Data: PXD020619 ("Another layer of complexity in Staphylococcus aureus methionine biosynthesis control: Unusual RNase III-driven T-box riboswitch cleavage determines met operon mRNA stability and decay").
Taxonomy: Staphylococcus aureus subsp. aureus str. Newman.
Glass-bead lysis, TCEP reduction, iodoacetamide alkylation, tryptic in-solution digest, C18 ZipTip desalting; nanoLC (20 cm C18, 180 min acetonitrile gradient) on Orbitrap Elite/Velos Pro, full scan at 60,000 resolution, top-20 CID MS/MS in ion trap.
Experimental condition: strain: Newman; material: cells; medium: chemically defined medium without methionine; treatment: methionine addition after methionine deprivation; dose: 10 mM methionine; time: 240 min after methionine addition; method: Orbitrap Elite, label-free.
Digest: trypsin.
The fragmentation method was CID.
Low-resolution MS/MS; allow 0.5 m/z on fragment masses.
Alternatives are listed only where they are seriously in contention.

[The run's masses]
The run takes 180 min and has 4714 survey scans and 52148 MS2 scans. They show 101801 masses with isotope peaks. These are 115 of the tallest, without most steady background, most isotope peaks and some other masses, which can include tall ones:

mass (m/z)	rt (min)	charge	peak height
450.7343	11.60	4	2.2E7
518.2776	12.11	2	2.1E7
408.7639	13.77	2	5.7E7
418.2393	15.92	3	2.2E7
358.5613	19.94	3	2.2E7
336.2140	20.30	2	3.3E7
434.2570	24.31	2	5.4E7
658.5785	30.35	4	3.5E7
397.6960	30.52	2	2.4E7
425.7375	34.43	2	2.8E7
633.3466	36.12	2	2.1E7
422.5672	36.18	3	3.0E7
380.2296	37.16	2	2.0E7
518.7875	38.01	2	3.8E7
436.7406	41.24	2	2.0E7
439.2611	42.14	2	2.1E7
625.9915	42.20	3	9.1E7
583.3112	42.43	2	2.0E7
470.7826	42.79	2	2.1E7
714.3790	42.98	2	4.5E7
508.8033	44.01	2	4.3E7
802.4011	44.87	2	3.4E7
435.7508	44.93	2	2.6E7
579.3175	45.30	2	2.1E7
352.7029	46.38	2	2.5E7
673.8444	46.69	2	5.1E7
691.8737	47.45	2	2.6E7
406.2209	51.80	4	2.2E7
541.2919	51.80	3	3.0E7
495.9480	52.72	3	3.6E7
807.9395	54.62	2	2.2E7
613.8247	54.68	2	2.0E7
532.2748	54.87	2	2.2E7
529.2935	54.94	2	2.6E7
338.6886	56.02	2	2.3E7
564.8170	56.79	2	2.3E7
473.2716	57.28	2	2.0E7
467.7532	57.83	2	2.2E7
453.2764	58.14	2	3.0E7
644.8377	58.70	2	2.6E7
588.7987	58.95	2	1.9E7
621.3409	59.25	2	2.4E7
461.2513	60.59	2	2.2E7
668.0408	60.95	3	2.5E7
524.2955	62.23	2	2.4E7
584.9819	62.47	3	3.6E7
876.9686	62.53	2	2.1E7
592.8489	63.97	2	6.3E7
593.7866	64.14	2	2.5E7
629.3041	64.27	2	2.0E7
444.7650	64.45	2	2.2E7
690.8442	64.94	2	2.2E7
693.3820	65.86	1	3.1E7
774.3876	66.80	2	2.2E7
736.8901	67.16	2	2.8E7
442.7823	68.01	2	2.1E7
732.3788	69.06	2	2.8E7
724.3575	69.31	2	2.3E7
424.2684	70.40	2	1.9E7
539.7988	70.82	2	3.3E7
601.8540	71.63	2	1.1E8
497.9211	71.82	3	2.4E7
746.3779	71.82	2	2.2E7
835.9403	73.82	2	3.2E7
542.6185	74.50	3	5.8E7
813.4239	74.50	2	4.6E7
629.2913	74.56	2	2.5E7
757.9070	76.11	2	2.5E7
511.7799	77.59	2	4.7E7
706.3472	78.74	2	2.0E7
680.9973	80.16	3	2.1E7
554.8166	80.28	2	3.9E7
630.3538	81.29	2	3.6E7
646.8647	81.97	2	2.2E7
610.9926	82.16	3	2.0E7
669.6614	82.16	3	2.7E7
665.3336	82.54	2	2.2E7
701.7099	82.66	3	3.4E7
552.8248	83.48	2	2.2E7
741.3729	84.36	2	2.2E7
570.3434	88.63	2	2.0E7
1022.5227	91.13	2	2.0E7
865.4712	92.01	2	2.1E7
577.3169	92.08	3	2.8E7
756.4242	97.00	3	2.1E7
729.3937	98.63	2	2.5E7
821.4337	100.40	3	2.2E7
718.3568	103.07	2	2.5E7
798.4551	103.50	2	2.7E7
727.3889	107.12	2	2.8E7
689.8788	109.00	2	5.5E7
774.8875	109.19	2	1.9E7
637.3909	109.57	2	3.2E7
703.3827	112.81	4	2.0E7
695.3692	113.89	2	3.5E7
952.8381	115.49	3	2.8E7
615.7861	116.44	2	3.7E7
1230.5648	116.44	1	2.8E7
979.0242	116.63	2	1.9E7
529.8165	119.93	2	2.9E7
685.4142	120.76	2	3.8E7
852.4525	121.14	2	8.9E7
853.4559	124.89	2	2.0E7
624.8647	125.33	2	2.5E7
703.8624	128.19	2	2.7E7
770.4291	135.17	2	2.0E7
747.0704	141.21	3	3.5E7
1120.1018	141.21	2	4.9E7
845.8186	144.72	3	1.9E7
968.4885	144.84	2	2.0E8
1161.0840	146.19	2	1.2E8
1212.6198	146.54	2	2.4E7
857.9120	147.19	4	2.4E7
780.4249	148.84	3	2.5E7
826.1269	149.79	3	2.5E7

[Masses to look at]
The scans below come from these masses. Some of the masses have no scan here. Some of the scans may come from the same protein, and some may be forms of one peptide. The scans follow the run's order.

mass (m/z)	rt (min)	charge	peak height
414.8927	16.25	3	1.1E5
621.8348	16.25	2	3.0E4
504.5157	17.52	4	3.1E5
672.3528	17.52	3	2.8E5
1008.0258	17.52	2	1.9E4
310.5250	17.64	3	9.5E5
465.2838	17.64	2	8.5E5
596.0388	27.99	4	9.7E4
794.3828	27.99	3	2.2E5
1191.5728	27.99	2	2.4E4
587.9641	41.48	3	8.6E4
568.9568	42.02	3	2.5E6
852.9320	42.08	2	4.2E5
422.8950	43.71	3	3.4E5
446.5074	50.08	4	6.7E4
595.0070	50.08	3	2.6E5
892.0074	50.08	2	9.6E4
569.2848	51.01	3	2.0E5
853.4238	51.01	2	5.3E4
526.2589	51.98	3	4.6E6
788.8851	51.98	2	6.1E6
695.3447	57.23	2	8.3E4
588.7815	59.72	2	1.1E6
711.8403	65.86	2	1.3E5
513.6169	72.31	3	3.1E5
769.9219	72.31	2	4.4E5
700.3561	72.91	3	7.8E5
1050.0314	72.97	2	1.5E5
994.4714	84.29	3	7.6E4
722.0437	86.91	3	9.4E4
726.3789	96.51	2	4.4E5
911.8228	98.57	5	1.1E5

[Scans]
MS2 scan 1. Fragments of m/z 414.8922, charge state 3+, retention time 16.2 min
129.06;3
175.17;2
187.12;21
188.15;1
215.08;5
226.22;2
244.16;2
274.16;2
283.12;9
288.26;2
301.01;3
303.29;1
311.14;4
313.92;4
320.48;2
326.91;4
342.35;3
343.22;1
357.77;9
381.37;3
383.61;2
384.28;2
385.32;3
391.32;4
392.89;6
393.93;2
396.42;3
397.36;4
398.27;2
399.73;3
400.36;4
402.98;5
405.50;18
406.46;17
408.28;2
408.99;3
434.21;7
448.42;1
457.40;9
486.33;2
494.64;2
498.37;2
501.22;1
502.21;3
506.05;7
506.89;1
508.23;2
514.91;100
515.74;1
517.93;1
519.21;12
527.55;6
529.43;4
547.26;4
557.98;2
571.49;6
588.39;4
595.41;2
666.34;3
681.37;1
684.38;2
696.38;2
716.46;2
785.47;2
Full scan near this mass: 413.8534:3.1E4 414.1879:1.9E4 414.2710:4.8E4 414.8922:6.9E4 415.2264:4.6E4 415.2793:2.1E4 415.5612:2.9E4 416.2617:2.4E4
Suggested sequence: TIDKTHIQMR (prob. 0.99)
Annotated peaks:
| m/z | ion |
|---|---|
| 175.17 | y1 |
| 187.12 | a2 |
| 215.08 | b2 |
| 405.50 | b7^2+ |
| 434.21 | y3 |
| 457.40 | y7^2+ |
| 514.91 | y8^2+ |
| 547.26 | y4 |
| 571.49 | y9^2+ |
| 785.47 | y6 |

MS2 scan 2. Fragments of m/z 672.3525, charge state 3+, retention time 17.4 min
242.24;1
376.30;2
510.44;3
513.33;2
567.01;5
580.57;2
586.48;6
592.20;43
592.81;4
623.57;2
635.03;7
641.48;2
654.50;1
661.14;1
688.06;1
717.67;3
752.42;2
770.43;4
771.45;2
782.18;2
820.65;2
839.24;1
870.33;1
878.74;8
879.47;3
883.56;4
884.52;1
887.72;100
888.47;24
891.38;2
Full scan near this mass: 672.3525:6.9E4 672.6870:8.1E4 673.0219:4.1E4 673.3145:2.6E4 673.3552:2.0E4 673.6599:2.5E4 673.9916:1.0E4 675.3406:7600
Suggested sequence: IKPNEHTQAIIEQHGGSR (prob. 0.99)
Annotated peaks:
| m/z | ion |
|---|---|
| 242.24 | b2 |
| 376.30 | y4 |
| 510.44 | b9^2+ |
| 513.33 | y5 |
| 567.01 | b10^2+ |
| 592.20 | y16^3+ |
| 623.57 | b11^2+ |
| 641.48 | y6 |
| 717.67 | y13^2+ |
| 770.43 | y7 |
| 771.45 | y7 isotope |
| 883.56 | y8 |
| 884.52 | y8 isotope |
| 887.72 | y16^2+ |

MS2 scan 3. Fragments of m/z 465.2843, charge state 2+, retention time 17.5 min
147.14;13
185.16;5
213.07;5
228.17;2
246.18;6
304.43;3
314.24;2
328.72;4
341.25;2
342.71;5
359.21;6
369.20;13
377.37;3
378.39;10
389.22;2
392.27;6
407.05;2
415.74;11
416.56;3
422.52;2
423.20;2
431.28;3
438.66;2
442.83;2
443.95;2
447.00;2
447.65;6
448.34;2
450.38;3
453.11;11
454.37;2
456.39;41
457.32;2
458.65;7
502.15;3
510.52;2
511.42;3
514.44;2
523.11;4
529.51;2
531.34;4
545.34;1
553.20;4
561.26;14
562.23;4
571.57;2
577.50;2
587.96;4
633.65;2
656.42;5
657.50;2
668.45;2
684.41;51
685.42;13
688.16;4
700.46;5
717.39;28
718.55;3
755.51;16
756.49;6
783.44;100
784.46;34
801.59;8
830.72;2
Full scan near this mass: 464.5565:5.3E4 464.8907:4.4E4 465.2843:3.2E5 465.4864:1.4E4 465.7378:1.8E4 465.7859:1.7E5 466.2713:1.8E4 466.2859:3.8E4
Suggested sequence: VLRPSMVK (prob. 0.99)
Annotated peaks:
| m/z | ion |
|---|---|
| 147.14 | y1 |
| 185.16 | a2 |
| 213.07 | b2 |
| 228.17 | y2-18 |
| 246.18 | y2 |
| 341.25 | a3 |
| 369.20 | b3 |
| 415.74 | y7^2+ |
| 456.39 | precursor-18^2+ |
| 561.26 | y5 |
| 562.23 | y5 isotope |
| 656.42 | a6 |
| 684.41 | b6 |
| 685.42 | b6 isotope |
| 700.46 | y6-17 |
| 717.39 | y6 |
| 718.55 | y6 isotope |
| 755.51 | a7 |
| 783.44 | b7 |
| 784.46 | b7 isotope |

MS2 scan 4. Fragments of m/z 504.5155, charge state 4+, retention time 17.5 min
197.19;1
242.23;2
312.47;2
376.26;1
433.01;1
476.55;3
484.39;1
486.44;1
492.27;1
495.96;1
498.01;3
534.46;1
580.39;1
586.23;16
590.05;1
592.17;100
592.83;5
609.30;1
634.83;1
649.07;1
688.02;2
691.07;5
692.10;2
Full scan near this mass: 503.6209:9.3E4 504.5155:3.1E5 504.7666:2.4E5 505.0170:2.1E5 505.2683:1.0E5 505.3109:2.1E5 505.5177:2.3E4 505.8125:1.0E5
Suggested sequence: IKPNEHTQAIIEQHGGSR (prob. 0.90)
Annotated peaks:
| m/z | ion |
|---|---|
| 242.23 | b2 |
| 586.23 | y16-18^3+ |
| 592.17 | y16^3+ |

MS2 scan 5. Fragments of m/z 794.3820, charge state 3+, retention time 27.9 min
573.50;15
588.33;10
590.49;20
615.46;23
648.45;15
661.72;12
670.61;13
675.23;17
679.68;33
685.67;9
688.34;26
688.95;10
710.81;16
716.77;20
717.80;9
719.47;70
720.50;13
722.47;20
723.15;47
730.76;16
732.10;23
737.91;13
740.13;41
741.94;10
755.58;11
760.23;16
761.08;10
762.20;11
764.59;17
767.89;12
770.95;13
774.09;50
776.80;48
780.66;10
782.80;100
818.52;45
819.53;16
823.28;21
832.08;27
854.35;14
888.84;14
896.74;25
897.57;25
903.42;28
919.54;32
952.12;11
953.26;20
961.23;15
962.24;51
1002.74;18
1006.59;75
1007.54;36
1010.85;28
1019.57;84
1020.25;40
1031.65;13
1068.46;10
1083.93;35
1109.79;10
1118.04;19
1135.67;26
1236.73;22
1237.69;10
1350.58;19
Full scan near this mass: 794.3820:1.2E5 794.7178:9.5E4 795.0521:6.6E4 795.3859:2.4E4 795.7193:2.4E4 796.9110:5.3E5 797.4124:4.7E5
Suggested sequence: TNKDESVEKNTESTVEETNVK (prob. 0.99)
Annotated peaks:
| m/z | ion |
|---|---|
| 573.50 | b10^2+ |
| 588.33 | b5 |
| 590.49 | y5 |
| 688.34 | b12^2+ |
| 719.47 | y6 |
| 720.50 | y6 isotope |
| 723.15 | y19^3+ or b13-18^2+ |
| 732.10 | b13^2+ |
| 740.13 | y13^2+ |
| 782.80 | b14^2+ |
| 818.52 | y7 |
| 819.53 | y7 isotope |
| 832.08 | b15^2+ |
| 854.35 | y15^2+ |
| 896.74 | b16^2+ |
| 903.42 | b8 |
| 919.54 | y8 |
| 952.12 | b17-18^2+ |
| 961.23 | b17^2+ |
| 962.24 | y17^2+ |
| 1006.59 | y9 |
| 1007.54 | y9 isotope |
| 1019.57 | y18^2+ |
| 1031.65 | b9 |
| 1083.93 | y19^2+ |
| 1118.04 | b20^2+ |
| 1135.67 | y10 |
| 1236.73 | y11 |
| 1237.69 | y11 isotope |

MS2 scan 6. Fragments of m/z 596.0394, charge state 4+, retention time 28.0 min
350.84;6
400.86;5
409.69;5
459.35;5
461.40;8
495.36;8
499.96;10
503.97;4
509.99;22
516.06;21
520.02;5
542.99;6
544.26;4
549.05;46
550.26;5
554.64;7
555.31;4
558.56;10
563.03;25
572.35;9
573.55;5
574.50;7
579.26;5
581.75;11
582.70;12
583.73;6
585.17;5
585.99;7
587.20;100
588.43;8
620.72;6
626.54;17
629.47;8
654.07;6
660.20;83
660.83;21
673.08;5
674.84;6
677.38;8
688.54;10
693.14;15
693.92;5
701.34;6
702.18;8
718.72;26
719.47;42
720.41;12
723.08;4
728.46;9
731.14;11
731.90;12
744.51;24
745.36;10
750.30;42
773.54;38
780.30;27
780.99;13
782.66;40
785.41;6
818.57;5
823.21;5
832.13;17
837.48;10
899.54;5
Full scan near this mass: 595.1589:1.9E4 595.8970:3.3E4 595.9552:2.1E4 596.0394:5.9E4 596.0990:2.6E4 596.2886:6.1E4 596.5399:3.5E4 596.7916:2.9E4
The same neutral mass as scan 5, in a different charge state and at about the same time. The peaks in common include scan 5's b12^2+, b13^2+, b14^2+, b15^2+, y6 and y7.
Suggested sequence: TNKDESVEKNTESTVEETNVK (prob. 0.99)
Annotated peaks:
| m/z | ion |
|---|---|
| 461.40 | y4 |
| 572.35 | y5-18 |
| 688.54 | b12^2+ |
| 701.34 | y6-18 |
| 719.47 | y6 |
| 720.41 | y6 isotope |
| 731.90 | b13^2+ |
| 773.54 | b14-18^2+ |
| 782.66 | b14^2+ |
| 818.57 | y7 |
| 832.13 | b15^2+ |

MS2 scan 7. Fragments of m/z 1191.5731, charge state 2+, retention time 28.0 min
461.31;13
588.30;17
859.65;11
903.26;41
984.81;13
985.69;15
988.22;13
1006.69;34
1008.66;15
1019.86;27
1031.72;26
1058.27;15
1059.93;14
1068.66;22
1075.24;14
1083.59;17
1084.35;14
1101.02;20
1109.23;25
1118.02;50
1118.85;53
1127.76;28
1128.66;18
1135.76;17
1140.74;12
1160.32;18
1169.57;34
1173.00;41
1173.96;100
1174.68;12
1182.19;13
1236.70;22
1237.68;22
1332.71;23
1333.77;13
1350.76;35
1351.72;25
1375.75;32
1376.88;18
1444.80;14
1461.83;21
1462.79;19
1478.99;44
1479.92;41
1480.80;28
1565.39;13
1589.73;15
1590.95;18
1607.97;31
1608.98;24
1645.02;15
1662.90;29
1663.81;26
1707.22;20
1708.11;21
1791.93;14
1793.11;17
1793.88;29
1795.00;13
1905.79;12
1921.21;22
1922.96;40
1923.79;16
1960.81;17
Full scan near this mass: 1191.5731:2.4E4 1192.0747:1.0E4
Suggested sequence: TNKDESVEKNTESTVEETNVK at M+1 (prob. 0.99)
Annotated peaks:
| m/z | ion |
|---|---|
| 461.31 | y4 |
| 588.30 | b5 |
| 903.26 | b8 |
| 1006.69 | y9 |
| 1019.86 | y18^2+ |
| 1031.72 | b9 |
| 1068.66 | b19^2+ |
| 1083.59 | y19^2+ |
| 1118.02 | b20^2+ |
| 1127.76 | b10-18 |
| 1135.76 | y10 |
| 1140.74 | y20^2+ |
| 1182.19 | precursor-18^2+ |
| 1236.70 | y11 |
| 1237.68 | y11 isotope |
| 1332.71 | y12-18 |
| 1333.77 | y12-18 isotope |
| 1350.76 | y12 |
| 1351.72 | y12 isotope |
| 1375.75 | b12 |
| 1376.88 | b12 isotope |
| 1444.80 | b13-18 |
| 1461.83 | y13-17 |
| 1478.99 | y13 |
| 1479.92 | y13 isotope |
| 1590.95 | y14-17 |
| 1607.97 | y14 |
| 1608.98 | y14 isotope |
| 1645.02 | b15-18 |
| 1662.90 | b15 |
| 1663.81 | b15 isotope |
| 1791.93 | b16 |
| 1793.11 | b16 isotope |
| 1793.88 | y16 |
| 1795.00 | y16 isotope |
| 1921.21 | b17 |
| 1922.96 | y17 |
| 1923.79 | y17 isotope |

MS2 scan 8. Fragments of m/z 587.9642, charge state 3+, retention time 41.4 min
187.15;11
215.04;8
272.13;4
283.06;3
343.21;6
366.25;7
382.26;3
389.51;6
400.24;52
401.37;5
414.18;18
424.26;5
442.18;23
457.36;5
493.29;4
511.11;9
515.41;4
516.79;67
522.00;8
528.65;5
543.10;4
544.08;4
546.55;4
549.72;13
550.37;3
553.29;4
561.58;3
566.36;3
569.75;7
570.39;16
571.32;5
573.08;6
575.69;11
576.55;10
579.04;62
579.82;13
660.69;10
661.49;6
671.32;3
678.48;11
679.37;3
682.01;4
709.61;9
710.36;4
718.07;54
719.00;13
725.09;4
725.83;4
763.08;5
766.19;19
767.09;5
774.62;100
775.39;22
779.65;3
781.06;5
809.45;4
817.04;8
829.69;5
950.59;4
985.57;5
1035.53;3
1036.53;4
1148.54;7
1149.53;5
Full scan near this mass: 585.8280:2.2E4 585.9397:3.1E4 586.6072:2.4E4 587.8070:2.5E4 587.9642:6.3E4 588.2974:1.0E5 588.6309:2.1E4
Suggested sequence: DVLNNDK(cam)EVYDPRK (prob. 0.45); DVLNNDKE(cam)VYDPRK (prob. 0.25)
Annotated peaks (top candidate):
| m/z | ion |
|---|---|
| 187.15 | a2 |
| 215.04 | b2 |
| 382.26 | y3-18 |
| 400.24 | y3 |
| 401.37 | y3 isotope |
| 414.18 | a4 |
| 424.26 | b4-18 |
| 442.18 | b4 |
| 493.29 | b8^2+ |
| 515.41 | y4 |
| 516.79 | y12^3+ |
| 546.55 | y8^2+ |
| 549.72 | y13^3+ |
| 660.69 | y10^2+ |
| 671.32 | b6 |
| 678.48 | y5 |
| 679.37 | y5 isotope |
| 682.01 | b11^2+ |
| 718.07 | y11^2+ |
| 774.62 | y12^2+ |
| 985.57 | b8 |

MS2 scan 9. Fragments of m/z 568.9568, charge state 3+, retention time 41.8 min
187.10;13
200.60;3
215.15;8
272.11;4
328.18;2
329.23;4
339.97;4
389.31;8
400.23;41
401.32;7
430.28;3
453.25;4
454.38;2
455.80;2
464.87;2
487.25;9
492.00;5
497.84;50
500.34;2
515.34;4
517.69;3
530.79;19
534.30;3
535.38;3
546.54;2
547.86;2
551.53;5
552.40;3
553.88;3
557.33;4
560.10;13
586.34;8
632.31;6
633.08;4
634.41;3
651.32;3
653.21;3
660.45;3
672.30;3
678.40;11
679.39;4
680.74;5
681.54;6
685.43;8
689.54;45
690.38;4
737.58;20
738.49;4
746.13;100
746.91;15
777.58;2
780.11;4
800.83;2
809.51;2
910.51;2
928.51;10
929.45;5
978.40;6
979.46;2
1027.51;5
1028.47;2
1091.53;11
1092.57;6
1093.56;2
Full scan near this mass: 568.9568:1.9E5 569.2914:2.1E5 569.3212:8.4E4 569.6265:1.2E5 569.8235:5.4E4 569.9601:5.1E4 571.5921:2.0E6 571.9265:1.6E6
Suggested sequence: DVLNNDKEVYDPRK (prob. 0.99)
Annotated peaks:
| m/z | ion |
|---|---|
| 187.10 | a2 |
| 215.15 | b2 |
| 328.18 | b3 |
| 400.23 | y3 |
| 401.32 | y3 isotope |
| 464.87 | b8^2+ |
| 497.84 | y12^3+ |
| 515.34 | y4 |
| 530.79 | y13^3+ |
| 632.31 | y10^2+ |
| 660.45 | y5-18 |
| 678.40 | y5 |
| 679.39 | y5 isotope |
| 689.54 | y11^2+ |
| 746.13 | y12^2+ |
| 777.58 | y6 |
| 780.11 | b13^2+ |
| 928.51 | b8 |
| 929.45 | b8 isotope |
| 1027.51 | b9 |
| 1028.47 | b9 isotope |

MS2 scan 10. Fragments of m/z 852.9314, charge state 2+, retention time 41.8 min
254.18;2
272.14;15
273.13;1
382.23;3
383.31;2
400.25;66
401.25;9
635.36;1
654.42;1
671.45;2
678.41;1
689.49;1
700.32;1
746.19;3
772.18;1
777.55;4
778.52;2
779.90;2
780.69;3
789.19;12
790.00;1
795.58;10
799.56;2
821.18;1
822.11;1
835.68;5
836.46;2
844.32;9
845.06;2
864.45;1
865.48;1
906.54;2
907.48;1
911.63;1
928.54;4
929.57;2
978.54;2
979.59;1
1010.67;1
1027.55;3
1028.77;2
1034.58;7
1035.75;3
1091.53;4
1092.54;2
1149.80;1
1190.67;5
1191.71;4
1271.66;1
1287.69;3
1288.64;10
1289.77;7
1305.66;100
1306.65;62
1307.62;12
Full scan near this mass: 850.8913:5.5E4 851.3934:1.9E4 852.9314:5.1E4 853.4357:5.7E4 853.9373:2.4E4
Same neutral mass as scan 9, at another charge and at about the same time. Recurring here: that scan's b8, b9, y3, y5, y6 and y12^2+.
Suggested sequence: DVLNNDKEVYDPRK (prob. 0.99)
Annotated peaks:
| m/z | ion |
|---|---|
| 382.23 | y3-18 |
| 400.25 | y3 |
| 401.25 | y3 isotope |
| 671.45 | b6 |
| 678.41 | y5 |
| 746.19 | y12^2+ |
| 777.55 | y6 |
| 778.52 | y6 isotope |
| 795.58 | y13^2+ |
| 844.32 | precursor-18^2+ |
| 906.54 | y7 |
| 907.48 | y7 isotope |
| 928.54 | b8 |
| 929.57 | b8 isotope |
| 1027.55 | b9 |
| 1034.58 | y8 |
| 1035.75 | y8 isotope |
| 1190.67 | b10 |
| 1191.71 | b10 isotope |
| 1287.69 | b11-18 |
| 1288.64 | b11-17 |
| 1289.77 | b11-17 isotope |
| 1305.66 | b11 |
| 1306.65 | b11 isotope |

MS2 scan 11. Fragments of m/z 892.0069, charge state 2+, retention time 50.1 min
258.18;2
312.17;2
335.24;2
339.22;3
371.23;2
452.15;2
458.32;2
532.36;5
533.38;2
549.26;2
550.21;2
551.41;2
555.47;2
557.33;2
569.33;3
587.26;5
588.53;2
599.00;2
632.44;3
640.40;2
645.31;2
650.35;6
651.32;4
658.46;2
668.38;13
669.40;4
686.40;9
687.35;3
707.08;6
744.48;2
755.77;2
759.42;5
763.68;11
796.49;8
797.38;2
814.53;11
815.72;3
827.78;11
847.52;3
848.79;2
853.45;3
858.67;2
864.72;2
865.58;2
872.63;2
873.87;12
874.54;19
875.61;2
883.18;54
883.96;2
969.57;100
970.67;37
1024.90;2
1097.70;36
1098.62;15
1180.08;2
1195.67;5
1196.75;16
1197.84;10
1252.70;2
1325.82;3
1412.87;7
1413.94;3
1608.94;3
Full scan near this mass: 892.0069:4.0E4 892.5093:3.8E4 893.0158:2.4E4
Suggested sequence: EKLSEVKPLNIAQASR (prob. 0.99)
Annotated peaks:
| m/z | ion |
|---|---|
| 258.18 | b2 |
| 371.23 | b3 |
| 458.32 | b4 |
| 532.36 | y5 |
| 533.38 | y5 isotope |
| 549.26 | y10^2+ |
| 569.33 | b5-18 |
| 587.26 | b5 |
| 645.31 | y6 |
| 658.46 | a6 |
| 668.38 | b6-18 |
| 686.40 | b6 |
| 687.35 | b6 isotope |
| 707.08 | y13^2+ |
| 759.42 | y7 |
| 763.68 | y14^2+ |
| 796.49 | b7-18 |
| 814.53 | b7 |
| 815.72 | b7 isotope |
| 827.78 | y15^2+ |
| 872.63 | y8 |
| 883.18 | precursor-18^2+ |
| 969.57 | y9 |
| 970.67 | y9 isotope |
| 1097.70 | y10 |
| 1098.62 | y10 isotope |
| 1196.75 | y11 |
| 1197.84 | y11 isotope |
| 1325.82 | y12 |
| 1412.87 | y13 |
| 1413.94 | y13 isotope |
| 1608.94 | b15 |

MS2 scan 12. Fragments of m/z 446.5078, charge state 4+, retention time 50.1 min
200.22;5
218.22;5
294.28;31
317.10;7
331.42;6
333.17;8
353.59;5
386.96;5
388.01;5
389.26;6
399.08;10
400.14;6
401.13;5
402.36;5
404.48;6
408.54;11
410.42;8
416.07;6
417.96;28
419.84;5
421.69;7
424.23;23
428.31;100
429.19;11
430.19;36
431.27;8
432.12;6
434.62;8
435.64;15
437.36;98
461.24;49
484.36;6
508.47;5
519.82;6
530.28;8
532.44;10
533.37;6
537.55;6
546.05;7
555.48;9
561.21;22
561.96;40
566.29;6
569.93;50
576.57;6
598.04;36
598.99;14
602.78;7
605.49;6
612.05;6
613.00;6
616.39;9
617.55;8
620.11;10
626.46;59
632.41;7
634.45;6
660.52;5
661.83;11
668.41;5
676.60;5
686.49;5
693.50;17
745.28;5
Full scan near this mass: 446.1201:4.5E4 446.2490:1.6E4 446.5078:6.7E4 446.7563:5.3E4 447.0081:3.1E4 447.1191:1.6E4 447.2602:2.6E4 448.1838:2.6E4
Suggested sequence: EKLSEVKPLNIAQASR (prob. 0.90)
Annotated peaks:
| m/z | ion |
|---|---|
| 294.28 | b5^2+ |
| 333.17 | y3 |
| 461.24 | y4 |
| 532.44 | y5 |
| 569.93 | b10^2+ |
| 626.46 | b11^2+ |
| 661.83 | b12^2+ |
| 668.41 | b6-18 |
| 686.49 | b6 |

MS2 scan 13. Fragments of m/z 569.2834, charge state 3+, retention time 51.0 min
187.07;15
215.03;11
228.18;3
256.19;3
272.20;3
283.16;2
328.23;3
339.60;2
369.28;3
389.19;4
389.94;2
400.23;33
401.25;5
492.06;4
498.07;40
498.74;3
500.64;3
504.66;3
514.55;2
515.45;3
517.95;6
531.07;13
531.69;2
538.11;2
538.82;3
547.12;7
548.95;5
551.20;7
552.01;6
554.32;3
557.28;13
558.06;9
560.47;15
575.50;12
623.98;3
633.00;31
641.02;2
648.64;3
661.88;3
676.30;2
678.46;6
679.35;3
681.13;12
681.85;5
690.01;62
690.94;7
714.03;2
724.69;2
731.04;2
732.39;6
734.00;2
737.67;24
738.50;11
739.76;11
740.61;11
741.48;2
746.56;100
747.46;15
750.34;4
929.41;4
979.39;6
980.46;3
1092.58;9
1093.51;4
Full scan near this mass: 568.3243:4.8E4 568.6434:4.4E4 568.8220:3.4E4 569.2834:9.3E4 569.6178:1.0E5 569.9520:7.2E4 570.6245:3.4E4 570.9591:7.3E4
Compared with scan 9, the neutral mass is about 0.98 Da heavier. Recurring here: that scan's b2, b3, y3, y5, y11^2+, y12^2+, y12^3+ and y13^3+.
Suggested sequence: DVLNN(deam)DKEVYDPRK (prob. 0.95)
Annotated peaks:
| m/z | ion |
|---|---|
| 187.07 | a2 |
| 215.03 | b2 |
| 328.23 | b3 |
| 400.23 | y3 |
| 401.25 | y3 isotope |
| 498.07 | y12^3+ |
| 517.95 | y8^2+ |
| 531.07 | y13^3+ |
| 557.28 | b5 |
| 575.50 | y9^2+ |
| 633.00 | y10^2+ |
| 678.46 | y5 |
| 679.35 | y5 isotope |
| 681.13 | y11-18^2+ or y11-17^2+ |
| 690.01 | y11^2+ |
| 737.67 | y12-18^2+ or y12-17^2+ |
| 746.56 | y12^2+ |
| 929.41 | b8 |

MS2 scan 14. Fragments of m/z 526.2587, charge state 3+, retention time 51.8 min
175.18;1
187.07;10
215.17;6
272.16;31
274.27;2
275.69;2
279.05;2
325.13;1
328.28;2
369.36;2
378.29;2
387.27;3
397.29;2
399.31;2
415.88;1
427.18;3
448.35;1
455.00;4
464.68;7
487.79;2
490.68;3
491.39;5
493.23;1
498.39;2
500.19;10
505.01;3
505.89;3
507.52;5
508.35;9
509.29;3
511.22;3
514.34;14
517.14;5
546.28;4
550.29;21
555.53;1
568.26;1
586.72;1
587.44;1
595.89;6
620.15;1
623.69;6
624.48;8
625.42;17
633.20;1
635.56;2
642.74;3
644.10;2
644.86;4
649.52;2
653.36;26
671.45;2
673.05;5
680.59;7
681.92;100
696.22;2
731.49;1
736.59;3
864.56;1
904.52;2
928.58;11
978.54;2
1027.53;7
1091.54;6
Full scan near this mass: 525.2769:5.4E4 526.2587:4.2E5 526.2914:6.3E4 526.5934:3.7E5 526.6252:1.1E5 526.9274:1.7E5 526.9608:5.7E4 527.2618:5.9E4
Against scan 10, this peptide measures about 128.09 Da lighter. Recurring here: that scan's b8 and b9. Moved by the same mass, divided by the ion's charge: scan 10's y3 to 272.16 (y2 here), y5 to 550.29 (y4 here), y12^2+ to 681.92 (y11^2+ here).
Suggested sequence: DVLNNDKEVYDPR (prob. 0.99)
Annotated peaks:
| m/z | ion |
|---|---|
| 187.07 | a2 |
| 215.17 | b2 |
| 272.16 | y2 |
| 387.27 | y3 |
| 464.68 | b8^2+ |
| 511.22 | y8^2+ |
| 514.34 | b9^2+ |
| 550.29 | y4 |
| 595.89 | b10^2+ |
| 625.42 | y10^2+ |
| 653.36 | b11^2+ |
| 673.05 | y11-18^2+ |
| 681.92 | y11^2+ |
| 928.58 | b8 |
| 1027.53 | b9 |

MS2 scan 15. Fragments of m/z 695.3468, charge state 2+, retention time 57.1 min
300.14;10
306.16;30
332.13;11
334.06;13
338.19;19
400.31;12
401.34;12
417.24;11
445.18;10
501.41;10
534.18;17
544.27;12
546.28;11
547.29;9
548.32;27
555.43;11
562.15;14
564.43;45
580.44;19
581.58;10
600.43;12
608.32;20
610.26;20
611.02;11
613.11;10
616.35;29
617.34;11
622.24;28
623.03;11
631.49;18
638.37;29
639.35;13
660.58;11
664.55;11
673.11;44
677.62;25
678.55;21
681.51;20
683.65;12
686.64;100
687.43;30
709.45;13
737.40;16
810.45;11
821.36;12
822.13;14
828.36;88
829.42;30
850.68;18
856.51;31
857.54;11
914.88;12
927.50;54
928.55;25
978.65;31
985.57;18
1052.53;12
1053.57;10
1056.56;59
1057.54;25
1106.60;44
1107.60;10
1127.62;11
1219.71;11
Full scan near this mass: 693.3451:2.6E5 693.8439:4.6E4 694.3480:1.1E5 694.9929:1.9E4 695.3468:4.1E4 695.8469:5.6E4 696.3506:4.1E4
Suggested sequence: (cam)-LYAEFENYKR (prob. 0.80)
Annotated peaks:
| m/z | ion |
|---|---|
| 306.16 | a2 |
| 334.06 | b2 |
| 534.18 | b4 |
| 580.44 | y4 |
| 681.51 | b5 |
| 686.64 | precursor-18^2+ |
| 709.45 | y5 |
| 810.45 | b6 |
| 856.51 | y6 |
| 857.54 | y6 isotope |
| 985.57 | y7 |
| 1056.56 | y8 |
| 1057.54 | y8 isotope |
| 1219.71 | y9 |

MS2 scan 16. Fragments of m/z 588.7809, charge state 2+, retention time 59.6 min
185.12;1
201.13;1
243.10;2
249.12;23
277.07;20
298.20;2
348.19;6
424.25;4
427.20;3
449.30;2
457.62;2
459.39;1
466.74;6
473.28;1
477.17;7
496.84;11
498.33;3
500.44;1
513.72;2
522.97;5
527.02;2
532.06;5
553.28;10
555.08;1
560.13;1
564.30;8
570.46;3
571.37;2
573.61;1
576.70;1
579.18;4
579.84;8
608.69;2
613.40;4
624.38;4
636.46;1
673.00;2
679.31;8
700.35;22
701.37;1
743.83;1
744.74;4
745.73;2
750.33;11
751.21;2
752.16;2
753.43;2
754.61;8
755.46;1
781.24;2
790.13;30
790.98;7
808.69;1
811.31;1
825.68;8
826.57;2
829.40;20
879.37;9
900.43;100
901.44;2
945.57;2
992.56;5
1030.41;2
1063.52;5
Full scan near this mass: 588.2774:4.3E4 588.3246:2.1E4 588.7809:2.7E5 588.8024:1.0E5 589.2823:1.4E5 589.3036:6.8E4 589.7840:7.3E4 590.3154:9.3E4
Suggested sequence: LYAEFENYK (prob. 0.99)
Annotated peaks:
| m/z | ion |
|---|---|
| 249.12 | a2 |
| 277.07 | b2 or y4^2+ |
| 348.19 | b3 |
| 424.25 | y3 |
| 449.30 | a4 |
| 477.17 | b4 |
| 553.28 | y4 |
| 579.84 | precursor-18^2+ |
| 624.38 | b5 |
| 700.35 | y5 |
| 701.37 | y5 isotope |
| 753.43 | b6 |
| 829.40 | y6 |
| 900.43 | y7 |
| 901.44 | y7 isotope |
| 1063.52 | y8 |

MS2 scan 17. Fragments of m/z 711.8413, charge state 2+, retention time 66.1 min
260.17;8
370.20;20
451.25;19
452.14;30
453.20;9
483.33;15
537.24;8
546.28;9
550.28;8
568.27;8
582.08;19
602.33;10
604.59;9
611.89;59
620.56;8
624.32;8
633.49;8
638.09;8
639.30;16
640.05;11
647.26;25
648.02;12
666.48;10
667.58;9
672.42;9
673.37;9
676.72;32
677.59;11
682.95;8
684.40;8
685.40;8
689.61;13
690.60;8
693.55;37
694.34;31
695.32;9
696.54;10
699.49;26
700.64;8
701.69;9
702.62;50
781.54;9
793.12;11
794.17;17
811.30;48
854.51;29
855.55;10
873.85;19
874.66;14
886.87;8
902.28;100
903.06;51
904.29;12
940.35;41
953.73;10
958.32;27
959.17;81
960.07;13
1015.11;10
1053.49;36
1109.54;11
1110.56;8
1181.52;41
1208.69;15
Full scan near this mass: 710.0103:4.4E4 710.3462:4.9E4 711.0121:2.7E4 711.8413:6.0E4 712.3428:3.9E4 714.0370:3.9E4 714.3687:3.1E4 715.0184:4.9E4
Suggested sequence: (cam)-ALQIEGDDETFK (prob. 0.60)
Annotated peaks:
| m/z | ion |
|---|---|
| 370.20 | b3 |
| 483.33 | b4 |
| 639.30 | y5 |
| 702.62 | precursor-18^2+ |
| 811.30 | y7 |
| 940.35 | y8 |
| 1053.49 | y9 |
| 1181.52 | y10 |

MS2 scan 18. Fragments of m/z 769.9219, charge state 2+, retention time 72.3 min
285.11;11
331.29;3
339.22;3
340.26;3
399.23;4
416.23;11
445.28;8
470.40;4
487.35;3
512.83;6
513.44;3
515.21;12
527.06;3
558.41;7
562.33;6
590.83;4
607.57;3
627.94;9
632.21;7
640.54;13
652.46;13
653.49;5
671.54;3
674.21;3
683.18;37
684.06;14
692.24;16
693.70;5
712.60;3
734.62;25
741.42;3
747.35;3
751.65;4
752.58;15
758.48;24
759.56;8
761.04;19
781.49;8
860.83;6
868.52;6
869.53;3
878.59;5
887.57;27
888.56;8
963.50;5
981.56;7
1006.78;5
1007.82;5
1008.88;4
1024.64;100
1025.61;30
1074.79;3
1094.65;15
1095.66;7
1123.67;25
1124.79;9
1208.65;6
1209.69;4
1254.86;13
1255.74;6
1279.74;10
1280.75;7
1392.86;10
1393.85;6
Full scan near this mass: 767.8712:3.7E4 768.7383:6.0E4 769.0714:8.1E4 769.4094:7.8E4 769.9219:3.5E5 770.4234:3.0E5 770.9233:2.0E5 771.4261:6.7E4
Suggested sequence: GVQMVHESLINALK (prob. 0.99)
Annotated peaks:
| m/z | ion |
|---|---|
| 285.11 | b3 |
| 331.29 | y3 |
| 399.23 | b4-17 |
| 416.23 | b4 |
| 445.28 | y4 |
| 487.35 | a5 |
| 512.83 | y9^2+ |
| 515.21 | b5 |
| 558.41 | y5 |
| 627.94 | y11^2+ |
| 640.54 | b12^2+ |
| 652.46 | b6 |
| 671.54 | y6 |
| 683.18 | y12-18^2+ |
| 692.24 | y12^2+ |
| 758.48 | y7 |
| 759.56 | y7 isotope |
| 761.04 | precursor-18^2+ |
| 781.49 | b7 |
| 868.52 | b8 |
| 887.57 | y8 |
| 888.56 | y8 isotope |
| 963.50 | b9-18 |
| 981.56 | b9 |
| 1006.78 | y9-18 |
| 1024.64 | y9 |
| 1025.61 | y9 isotope |
| 1094.65 | b10 |
| 1095.66 | b10 isotope |
| 1123.67 | y10 |
| 1124.79 | y10 isotope |
| 1208.65 | b11 |
| 1209.69 | b11 isotope |
| 1254.86 | y11 |
| 1255.74 | y11 isotope |
| 1279.74 | b12 |
| 1280.75 | b12 isotope |
| 1392.86 | b13 |
| 1393.85 | b13 isotope |

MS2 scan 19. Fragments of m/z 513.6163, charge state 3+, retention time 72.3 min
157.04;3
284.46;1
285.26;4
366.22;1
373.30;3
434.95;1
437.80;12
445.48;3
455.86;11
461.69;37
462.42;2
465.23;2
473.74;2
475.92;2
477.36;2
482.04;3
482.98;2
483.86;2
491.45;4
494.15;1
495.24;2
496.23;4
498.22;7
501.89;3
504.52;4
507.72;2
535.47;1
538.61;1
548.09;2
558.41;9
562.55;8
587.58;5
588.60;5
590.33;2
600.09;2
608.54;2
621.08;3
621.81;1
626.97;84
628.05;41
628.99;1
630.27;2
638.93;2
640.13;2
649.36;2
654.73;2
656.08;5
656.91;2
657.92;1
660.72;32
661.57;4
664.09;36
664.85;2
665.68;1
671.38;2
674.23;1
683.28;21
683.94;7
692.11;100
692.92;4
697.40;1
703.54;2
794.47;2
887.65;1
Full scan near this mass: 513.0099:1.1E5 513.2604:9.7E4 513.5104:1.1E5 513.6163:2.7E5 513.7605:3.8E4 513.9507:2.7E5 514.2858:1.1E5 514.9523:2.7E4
The same neutral mass as scan 18, in a different charge state and at about the same time. The peaks in common include that scan's b3, y5 and y12^2+.
Suggested sequence: GVQMVHESLINALK (prob. 0.99)
Annotated peaks:
| m/z | ion |
|---|---|
| 157.04 | b2 |
| 285.26 | b3 |
| 455.86 | y12-18^3+ |
| 461.69 | y12^3+ |
| 491.45 | b9^2+ |
| 498.22 | b5-17 |
| 507.72 | precursor-18^3+ |
| 558.41 | y5 |
| 562.55 | y10^2+ |
| 683.28 | y12-18^2+ or y12-17^2+ |
| 692.11 | y12^2+ |

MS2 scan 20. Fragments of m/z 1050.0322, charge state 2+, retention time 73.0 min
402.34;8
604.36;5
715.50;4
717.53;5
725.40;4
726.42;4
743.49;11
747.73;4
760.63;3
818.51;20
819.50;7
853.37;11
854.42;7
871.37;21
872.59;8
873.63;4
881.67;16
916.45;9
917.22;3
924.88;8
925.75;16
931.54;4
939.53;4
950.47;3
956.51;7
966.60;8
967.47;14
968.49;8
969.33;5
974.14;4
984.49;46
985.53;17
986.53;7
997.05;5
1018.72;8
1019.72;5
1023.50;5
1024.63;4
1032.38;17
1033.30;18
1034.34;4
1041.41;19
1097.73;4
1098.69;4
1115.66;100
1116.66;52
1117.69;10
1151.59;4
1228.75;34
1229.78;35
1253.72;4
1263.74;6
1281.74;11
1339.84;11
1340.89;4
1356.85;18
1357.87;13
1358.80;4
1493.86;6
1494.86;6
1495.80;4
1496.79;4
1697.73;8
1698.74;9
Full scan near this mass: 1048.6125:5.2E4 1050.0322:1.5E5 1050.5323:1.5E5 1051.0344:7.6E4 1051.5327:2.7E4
Suggested sequence: YSSGPNHQLPSITLSDNLR (prob. 0.99)
Annotated peaks:
| m/z | ion |
|---|---|
| 402.34 | y3 |
| 604.36 | y5 |
| 715.50 | a7 |
| 717.53 | y6 |
| 725.40 | b7-18 |
| 743.49 | b7 |
| 747.73 | y13^2+ |
| 818.51 | y7 |
| 819.50 | y7 isotope |
| 853.37 | b8-18 or y15^2+ |
| 871.37 | b8 |
| 881.67 | y16^2+ |
| 931.54 | y8 |
| 956.51 | a9 |
| 966.60 | b9-18 |
| 967.47 | b9-17 |
| 968.49 | b9-17 isotope |
| 984.49 | b9 |
| 985.53 | b9 isotope |
| 1018.72 | y9 |
| 1019.72 | y9 isotope |
| 1041.41 | precursor-18^2+ |
| 1097.73 | y10-18 |
| 1115.66 | y10 |
| 1116.66 | y10 isotope |
| 1151.59 | b11-17 |
| 1228.75 | y11 |
| 1253.72 | a12 |
| 1263.74 | b12-18 |
| 1281.74 | b12 |
| 1339.84 | y12-17 |
| 1340.89 | y12-17 isotope |
| 1356.85 | y12 |
| 1357.87 | y12 isotope |
| 1493.86 | y13 |
| 1495.80 | b14 |
| 1496.79 | b14 isotope |

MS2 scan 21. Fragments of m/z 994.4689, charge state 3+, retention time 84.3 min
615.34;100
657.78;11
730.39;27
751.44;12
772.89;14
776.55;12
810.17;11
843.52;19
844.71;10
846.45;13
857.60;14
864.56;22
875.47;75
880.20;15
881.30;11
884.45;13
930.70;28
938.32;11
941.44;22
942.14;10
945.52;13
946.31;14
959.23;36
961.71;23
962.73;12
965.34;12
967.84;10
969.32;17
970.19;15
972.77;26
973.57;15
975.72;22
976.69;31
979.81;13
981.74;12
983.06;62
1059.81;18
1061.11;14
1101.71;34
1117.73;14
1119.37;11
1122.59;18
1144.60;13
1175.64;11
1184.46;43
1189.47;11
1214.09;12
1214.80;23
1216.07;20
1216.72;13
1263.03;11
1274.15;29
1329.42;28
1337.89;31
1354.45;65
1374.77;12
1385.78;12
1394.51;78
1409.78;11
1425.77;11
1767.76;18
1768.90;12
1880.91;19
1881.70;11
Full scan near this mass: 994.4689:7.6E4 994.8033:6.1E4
Suggested sequence: GHLQDEAIEETSDENVIEEIDPKDQK (prob. 0.99)
Annotated peaks:
| m/z | ion |
|---|---|
| 615.34 | y5 |
| 730.39 | y6 |
| 751.44 | b7 |
| 843.52 | y7 |
| 844.71 | y7 isotope |
| 846.45 | b8-18 |
| 864.56 | b8 |
| 875.47 | b16-18^2+ |
| 880.20 | y15^2+ |
| 884.45 | b16^2+ |
| 930.70 | y16^2+ |
| 972.77 | y8 |
| 973.57 | y8 isotope |
| 1059.81 | y18^2+ |
| 1061.11 | b19-18^2+ |
| 1101.71 | y9 |
| 1117.73 | b20-18^2+ |
| 1122.59 | b10 |
| 1184.46 | b21^2+ |
| 1214.80 | y10 |
| 1216.07 | y21^2+ |
| 1337.89 | y23^2+ |
| 1354.45 | b24^2+ |
| 1394.51 | y24^2+ |
| 1425.77 | b13 |
| 1767.76 | b16 |
| 1768.90 | b16 isotope |
| 1880.91 | b17 |

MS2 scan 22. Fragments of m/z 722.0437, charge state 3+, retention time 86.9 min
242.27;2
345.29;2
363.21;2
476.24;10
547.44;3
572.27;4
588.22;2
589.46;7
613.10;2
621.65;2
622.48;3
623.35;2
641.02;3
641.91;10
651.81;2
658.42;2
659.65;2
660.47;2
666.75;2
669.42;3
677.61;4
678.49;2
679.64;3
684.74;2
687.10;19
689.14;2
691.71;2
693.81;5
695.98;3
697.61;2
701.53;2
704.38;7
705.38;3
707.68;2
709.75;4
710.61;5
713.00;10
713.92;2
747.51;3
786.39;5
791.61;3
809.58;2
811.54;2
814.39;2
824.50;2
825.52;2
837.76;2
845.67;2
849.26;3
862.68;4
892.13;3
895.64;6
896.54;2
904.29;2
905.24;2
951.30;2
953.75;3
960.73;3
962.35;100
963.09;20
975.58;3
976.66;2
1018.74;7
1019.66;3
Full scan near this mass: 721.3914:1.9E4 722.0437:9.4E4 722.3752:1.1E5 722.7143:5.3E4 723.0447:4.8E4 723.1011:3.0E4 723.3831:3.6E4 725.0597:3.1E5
Suggested sequence: KIPEDLDYSKIDSLATEAR (prob. 0.99)
Annotated peaks:
| m/z | ion |
|---|---|
| 476.24 | y4 |
| 547.44 | y5 |
| 641.91 | y17^3+ |
| 677.61 | y12^2+ |
| 747.51 | y7 |
| 791.61 | y14^2+ |
| 811.54 | b7 |
| 849.26 | y15^2+ |
| 862.68 | y8 |
| 895.64 | b16^2+ |
| 962.35 | y17^2+ |
| 975.58 | y9 |
| 1018.74 | y18^2+ |

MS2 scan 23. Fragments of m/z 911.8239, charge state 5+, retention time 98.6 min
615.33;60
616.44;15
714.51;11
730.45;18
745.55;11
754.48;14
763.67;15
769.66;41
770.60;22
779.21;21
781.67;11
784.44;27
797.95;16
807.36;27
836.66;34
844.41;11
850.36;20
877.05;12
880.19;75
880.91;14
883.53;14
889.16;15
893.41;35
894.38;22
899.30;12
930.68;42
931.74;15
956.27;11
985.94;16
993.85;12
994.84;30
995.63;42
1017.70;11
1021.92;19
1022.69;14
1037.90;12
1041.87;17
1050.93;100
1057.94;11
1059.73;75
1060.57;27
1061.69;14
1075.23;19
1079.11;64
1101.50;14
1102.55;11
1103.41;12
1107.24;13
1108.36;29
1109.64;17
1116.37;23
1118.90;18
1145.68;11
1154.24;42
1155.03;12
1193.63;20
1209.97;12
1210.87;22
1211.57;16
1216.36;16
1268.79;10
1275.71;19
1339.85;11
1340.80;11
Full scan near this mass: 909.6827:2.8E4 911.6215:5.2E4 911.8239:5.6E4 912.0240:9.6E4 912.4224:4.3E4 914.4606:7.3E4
Suggested sequence: QNIDDSVEQAEESKGHLQDEAIEETSDENVIEEIDPKDQK at M+1 (prob. 0.80)
Annotated peaks:
| m/z | ion |
|---|---|
| 615.33 | y5 |
| 616.44 | y5 isotope |
| 730.45 | y6 |
| 836.66 | y14^2+ |
| 880.19 | y15^2+ |
| 930.68 | y16^2+ |
| 1059.73 | y18^2+ |
| 1101.50 | y9 |
| 1102.55 | y9 isotope |
| 1211.57 | b11-18 |
| 1216.36 | y21^2+ |

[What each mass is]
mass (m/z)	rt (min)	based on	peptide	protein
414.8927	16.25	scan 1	TIDKTHIQMR	mnmG
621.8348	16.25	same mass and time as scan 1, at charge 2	TIDKTHIQMR	mnmG
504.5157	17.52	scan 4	IKPNEHTQAIIEQHGGSR	mnmG
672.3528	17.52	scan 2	IKPNEHTQAIIEQHGGSR	mnmG
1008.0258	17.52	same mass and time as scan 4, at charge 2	IKPNEHTQAIIEQHGGSR	mnmG
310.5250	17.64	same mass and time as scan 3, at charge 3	VLRPSMVK	grpE
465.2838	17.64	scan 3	VLRPSMVK	grpE
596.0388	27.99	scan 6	TNKDESVEKNTESTVEETNVK	grpE
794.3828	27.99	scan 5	TNKDESVEKNTESTVEETNVK	grpE
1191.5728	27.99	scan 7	TNKDESVEKNTESTVEETNVK at M+1	grpE
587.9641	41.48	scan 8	DVLNNDK(cam)EVYDPRK (only a guess)	fba, if the peptide is right
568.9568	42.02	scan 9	DVLNNDKEVYDPRK	fba
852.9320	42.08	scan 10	DVLNNDKEVYDPRK	fba
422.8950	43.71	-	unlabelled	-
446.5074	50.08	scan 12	EKLSEVKPLNIAQASR	mnmG
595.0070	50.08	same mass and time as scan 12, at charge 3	EKLSEVKPLNIAQASR	mnmG
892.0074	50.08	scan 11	EKLSEVKPLNIAQASR	mnmG
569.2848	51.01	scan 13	DVLNN(deam)DKEVYDPRK	fba
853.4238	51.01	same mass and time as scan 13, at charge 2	DVLNN(deam)DKEVYDPRK	fba
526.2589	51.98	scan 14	DVLNNDKEVYDPR	fba
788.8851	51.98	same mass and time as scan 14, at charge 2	DVLNNDKEVYDPR	fba
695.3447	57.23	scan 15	(cam)-LYAEFENYKR (uncertain)	grpE, if the peptide is right
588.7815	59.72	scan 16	LYAEFENYK	grpE
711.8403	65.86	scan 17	(cam)-ALQIEGDDETFK (uncertain)	grpE, if the peptide is right
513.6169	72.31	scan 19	GVQMVHESLINALK	grpE
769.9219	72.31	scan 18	GVQMVHESLINALK	grpE
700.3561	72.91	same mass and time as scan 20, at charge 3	YSSGPNHQLPSITLSDNLR	mnmG
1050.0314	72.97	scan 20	YSSGPNHQLPSITLSDNLR	mnmG
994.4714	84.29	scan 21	GHLQDEAIEETSDENVIEEIDPKDQK	grpE
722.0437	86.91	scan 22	KIPEDLDYSKIDSLATEAR	mnmG
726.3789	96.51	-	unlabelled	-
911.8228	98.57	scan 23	QNIDDSVEQAEESKGHLQDEAIEETSDENVIEEIDPKDQK at M+1 (uncertain)	grpE, if the peptide is right

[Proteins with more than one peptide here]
- Scans 1, 2, 4, 11, 12, 20 and 22: 5 peptides of tRNA uridine 5-carboxymethylaminomethyl modification enzyme MnmG (mnmG, A6QKK1). These scans cover residues 71-80, 168-186, 482-499 and 565-599 of its 625 residues.
- Scans 3, 5, 6, 7, 16, 18, 19 and 21: 5 peptides of Protein GrpE (grpE, A6QHC4). These scans cover residues 2-22, 37-62, 80-88, 136-149 and 198-205 of its 208 residues. Scans 15, 17 and 23 may belong here too.
- Scans 9, 10, 13 and 14: 2 peptides of Fructose-bisphosphate aldolase (fba, P67477). These scans cover residues 246-259 of its 286 residues. Scan 8 may belong here too.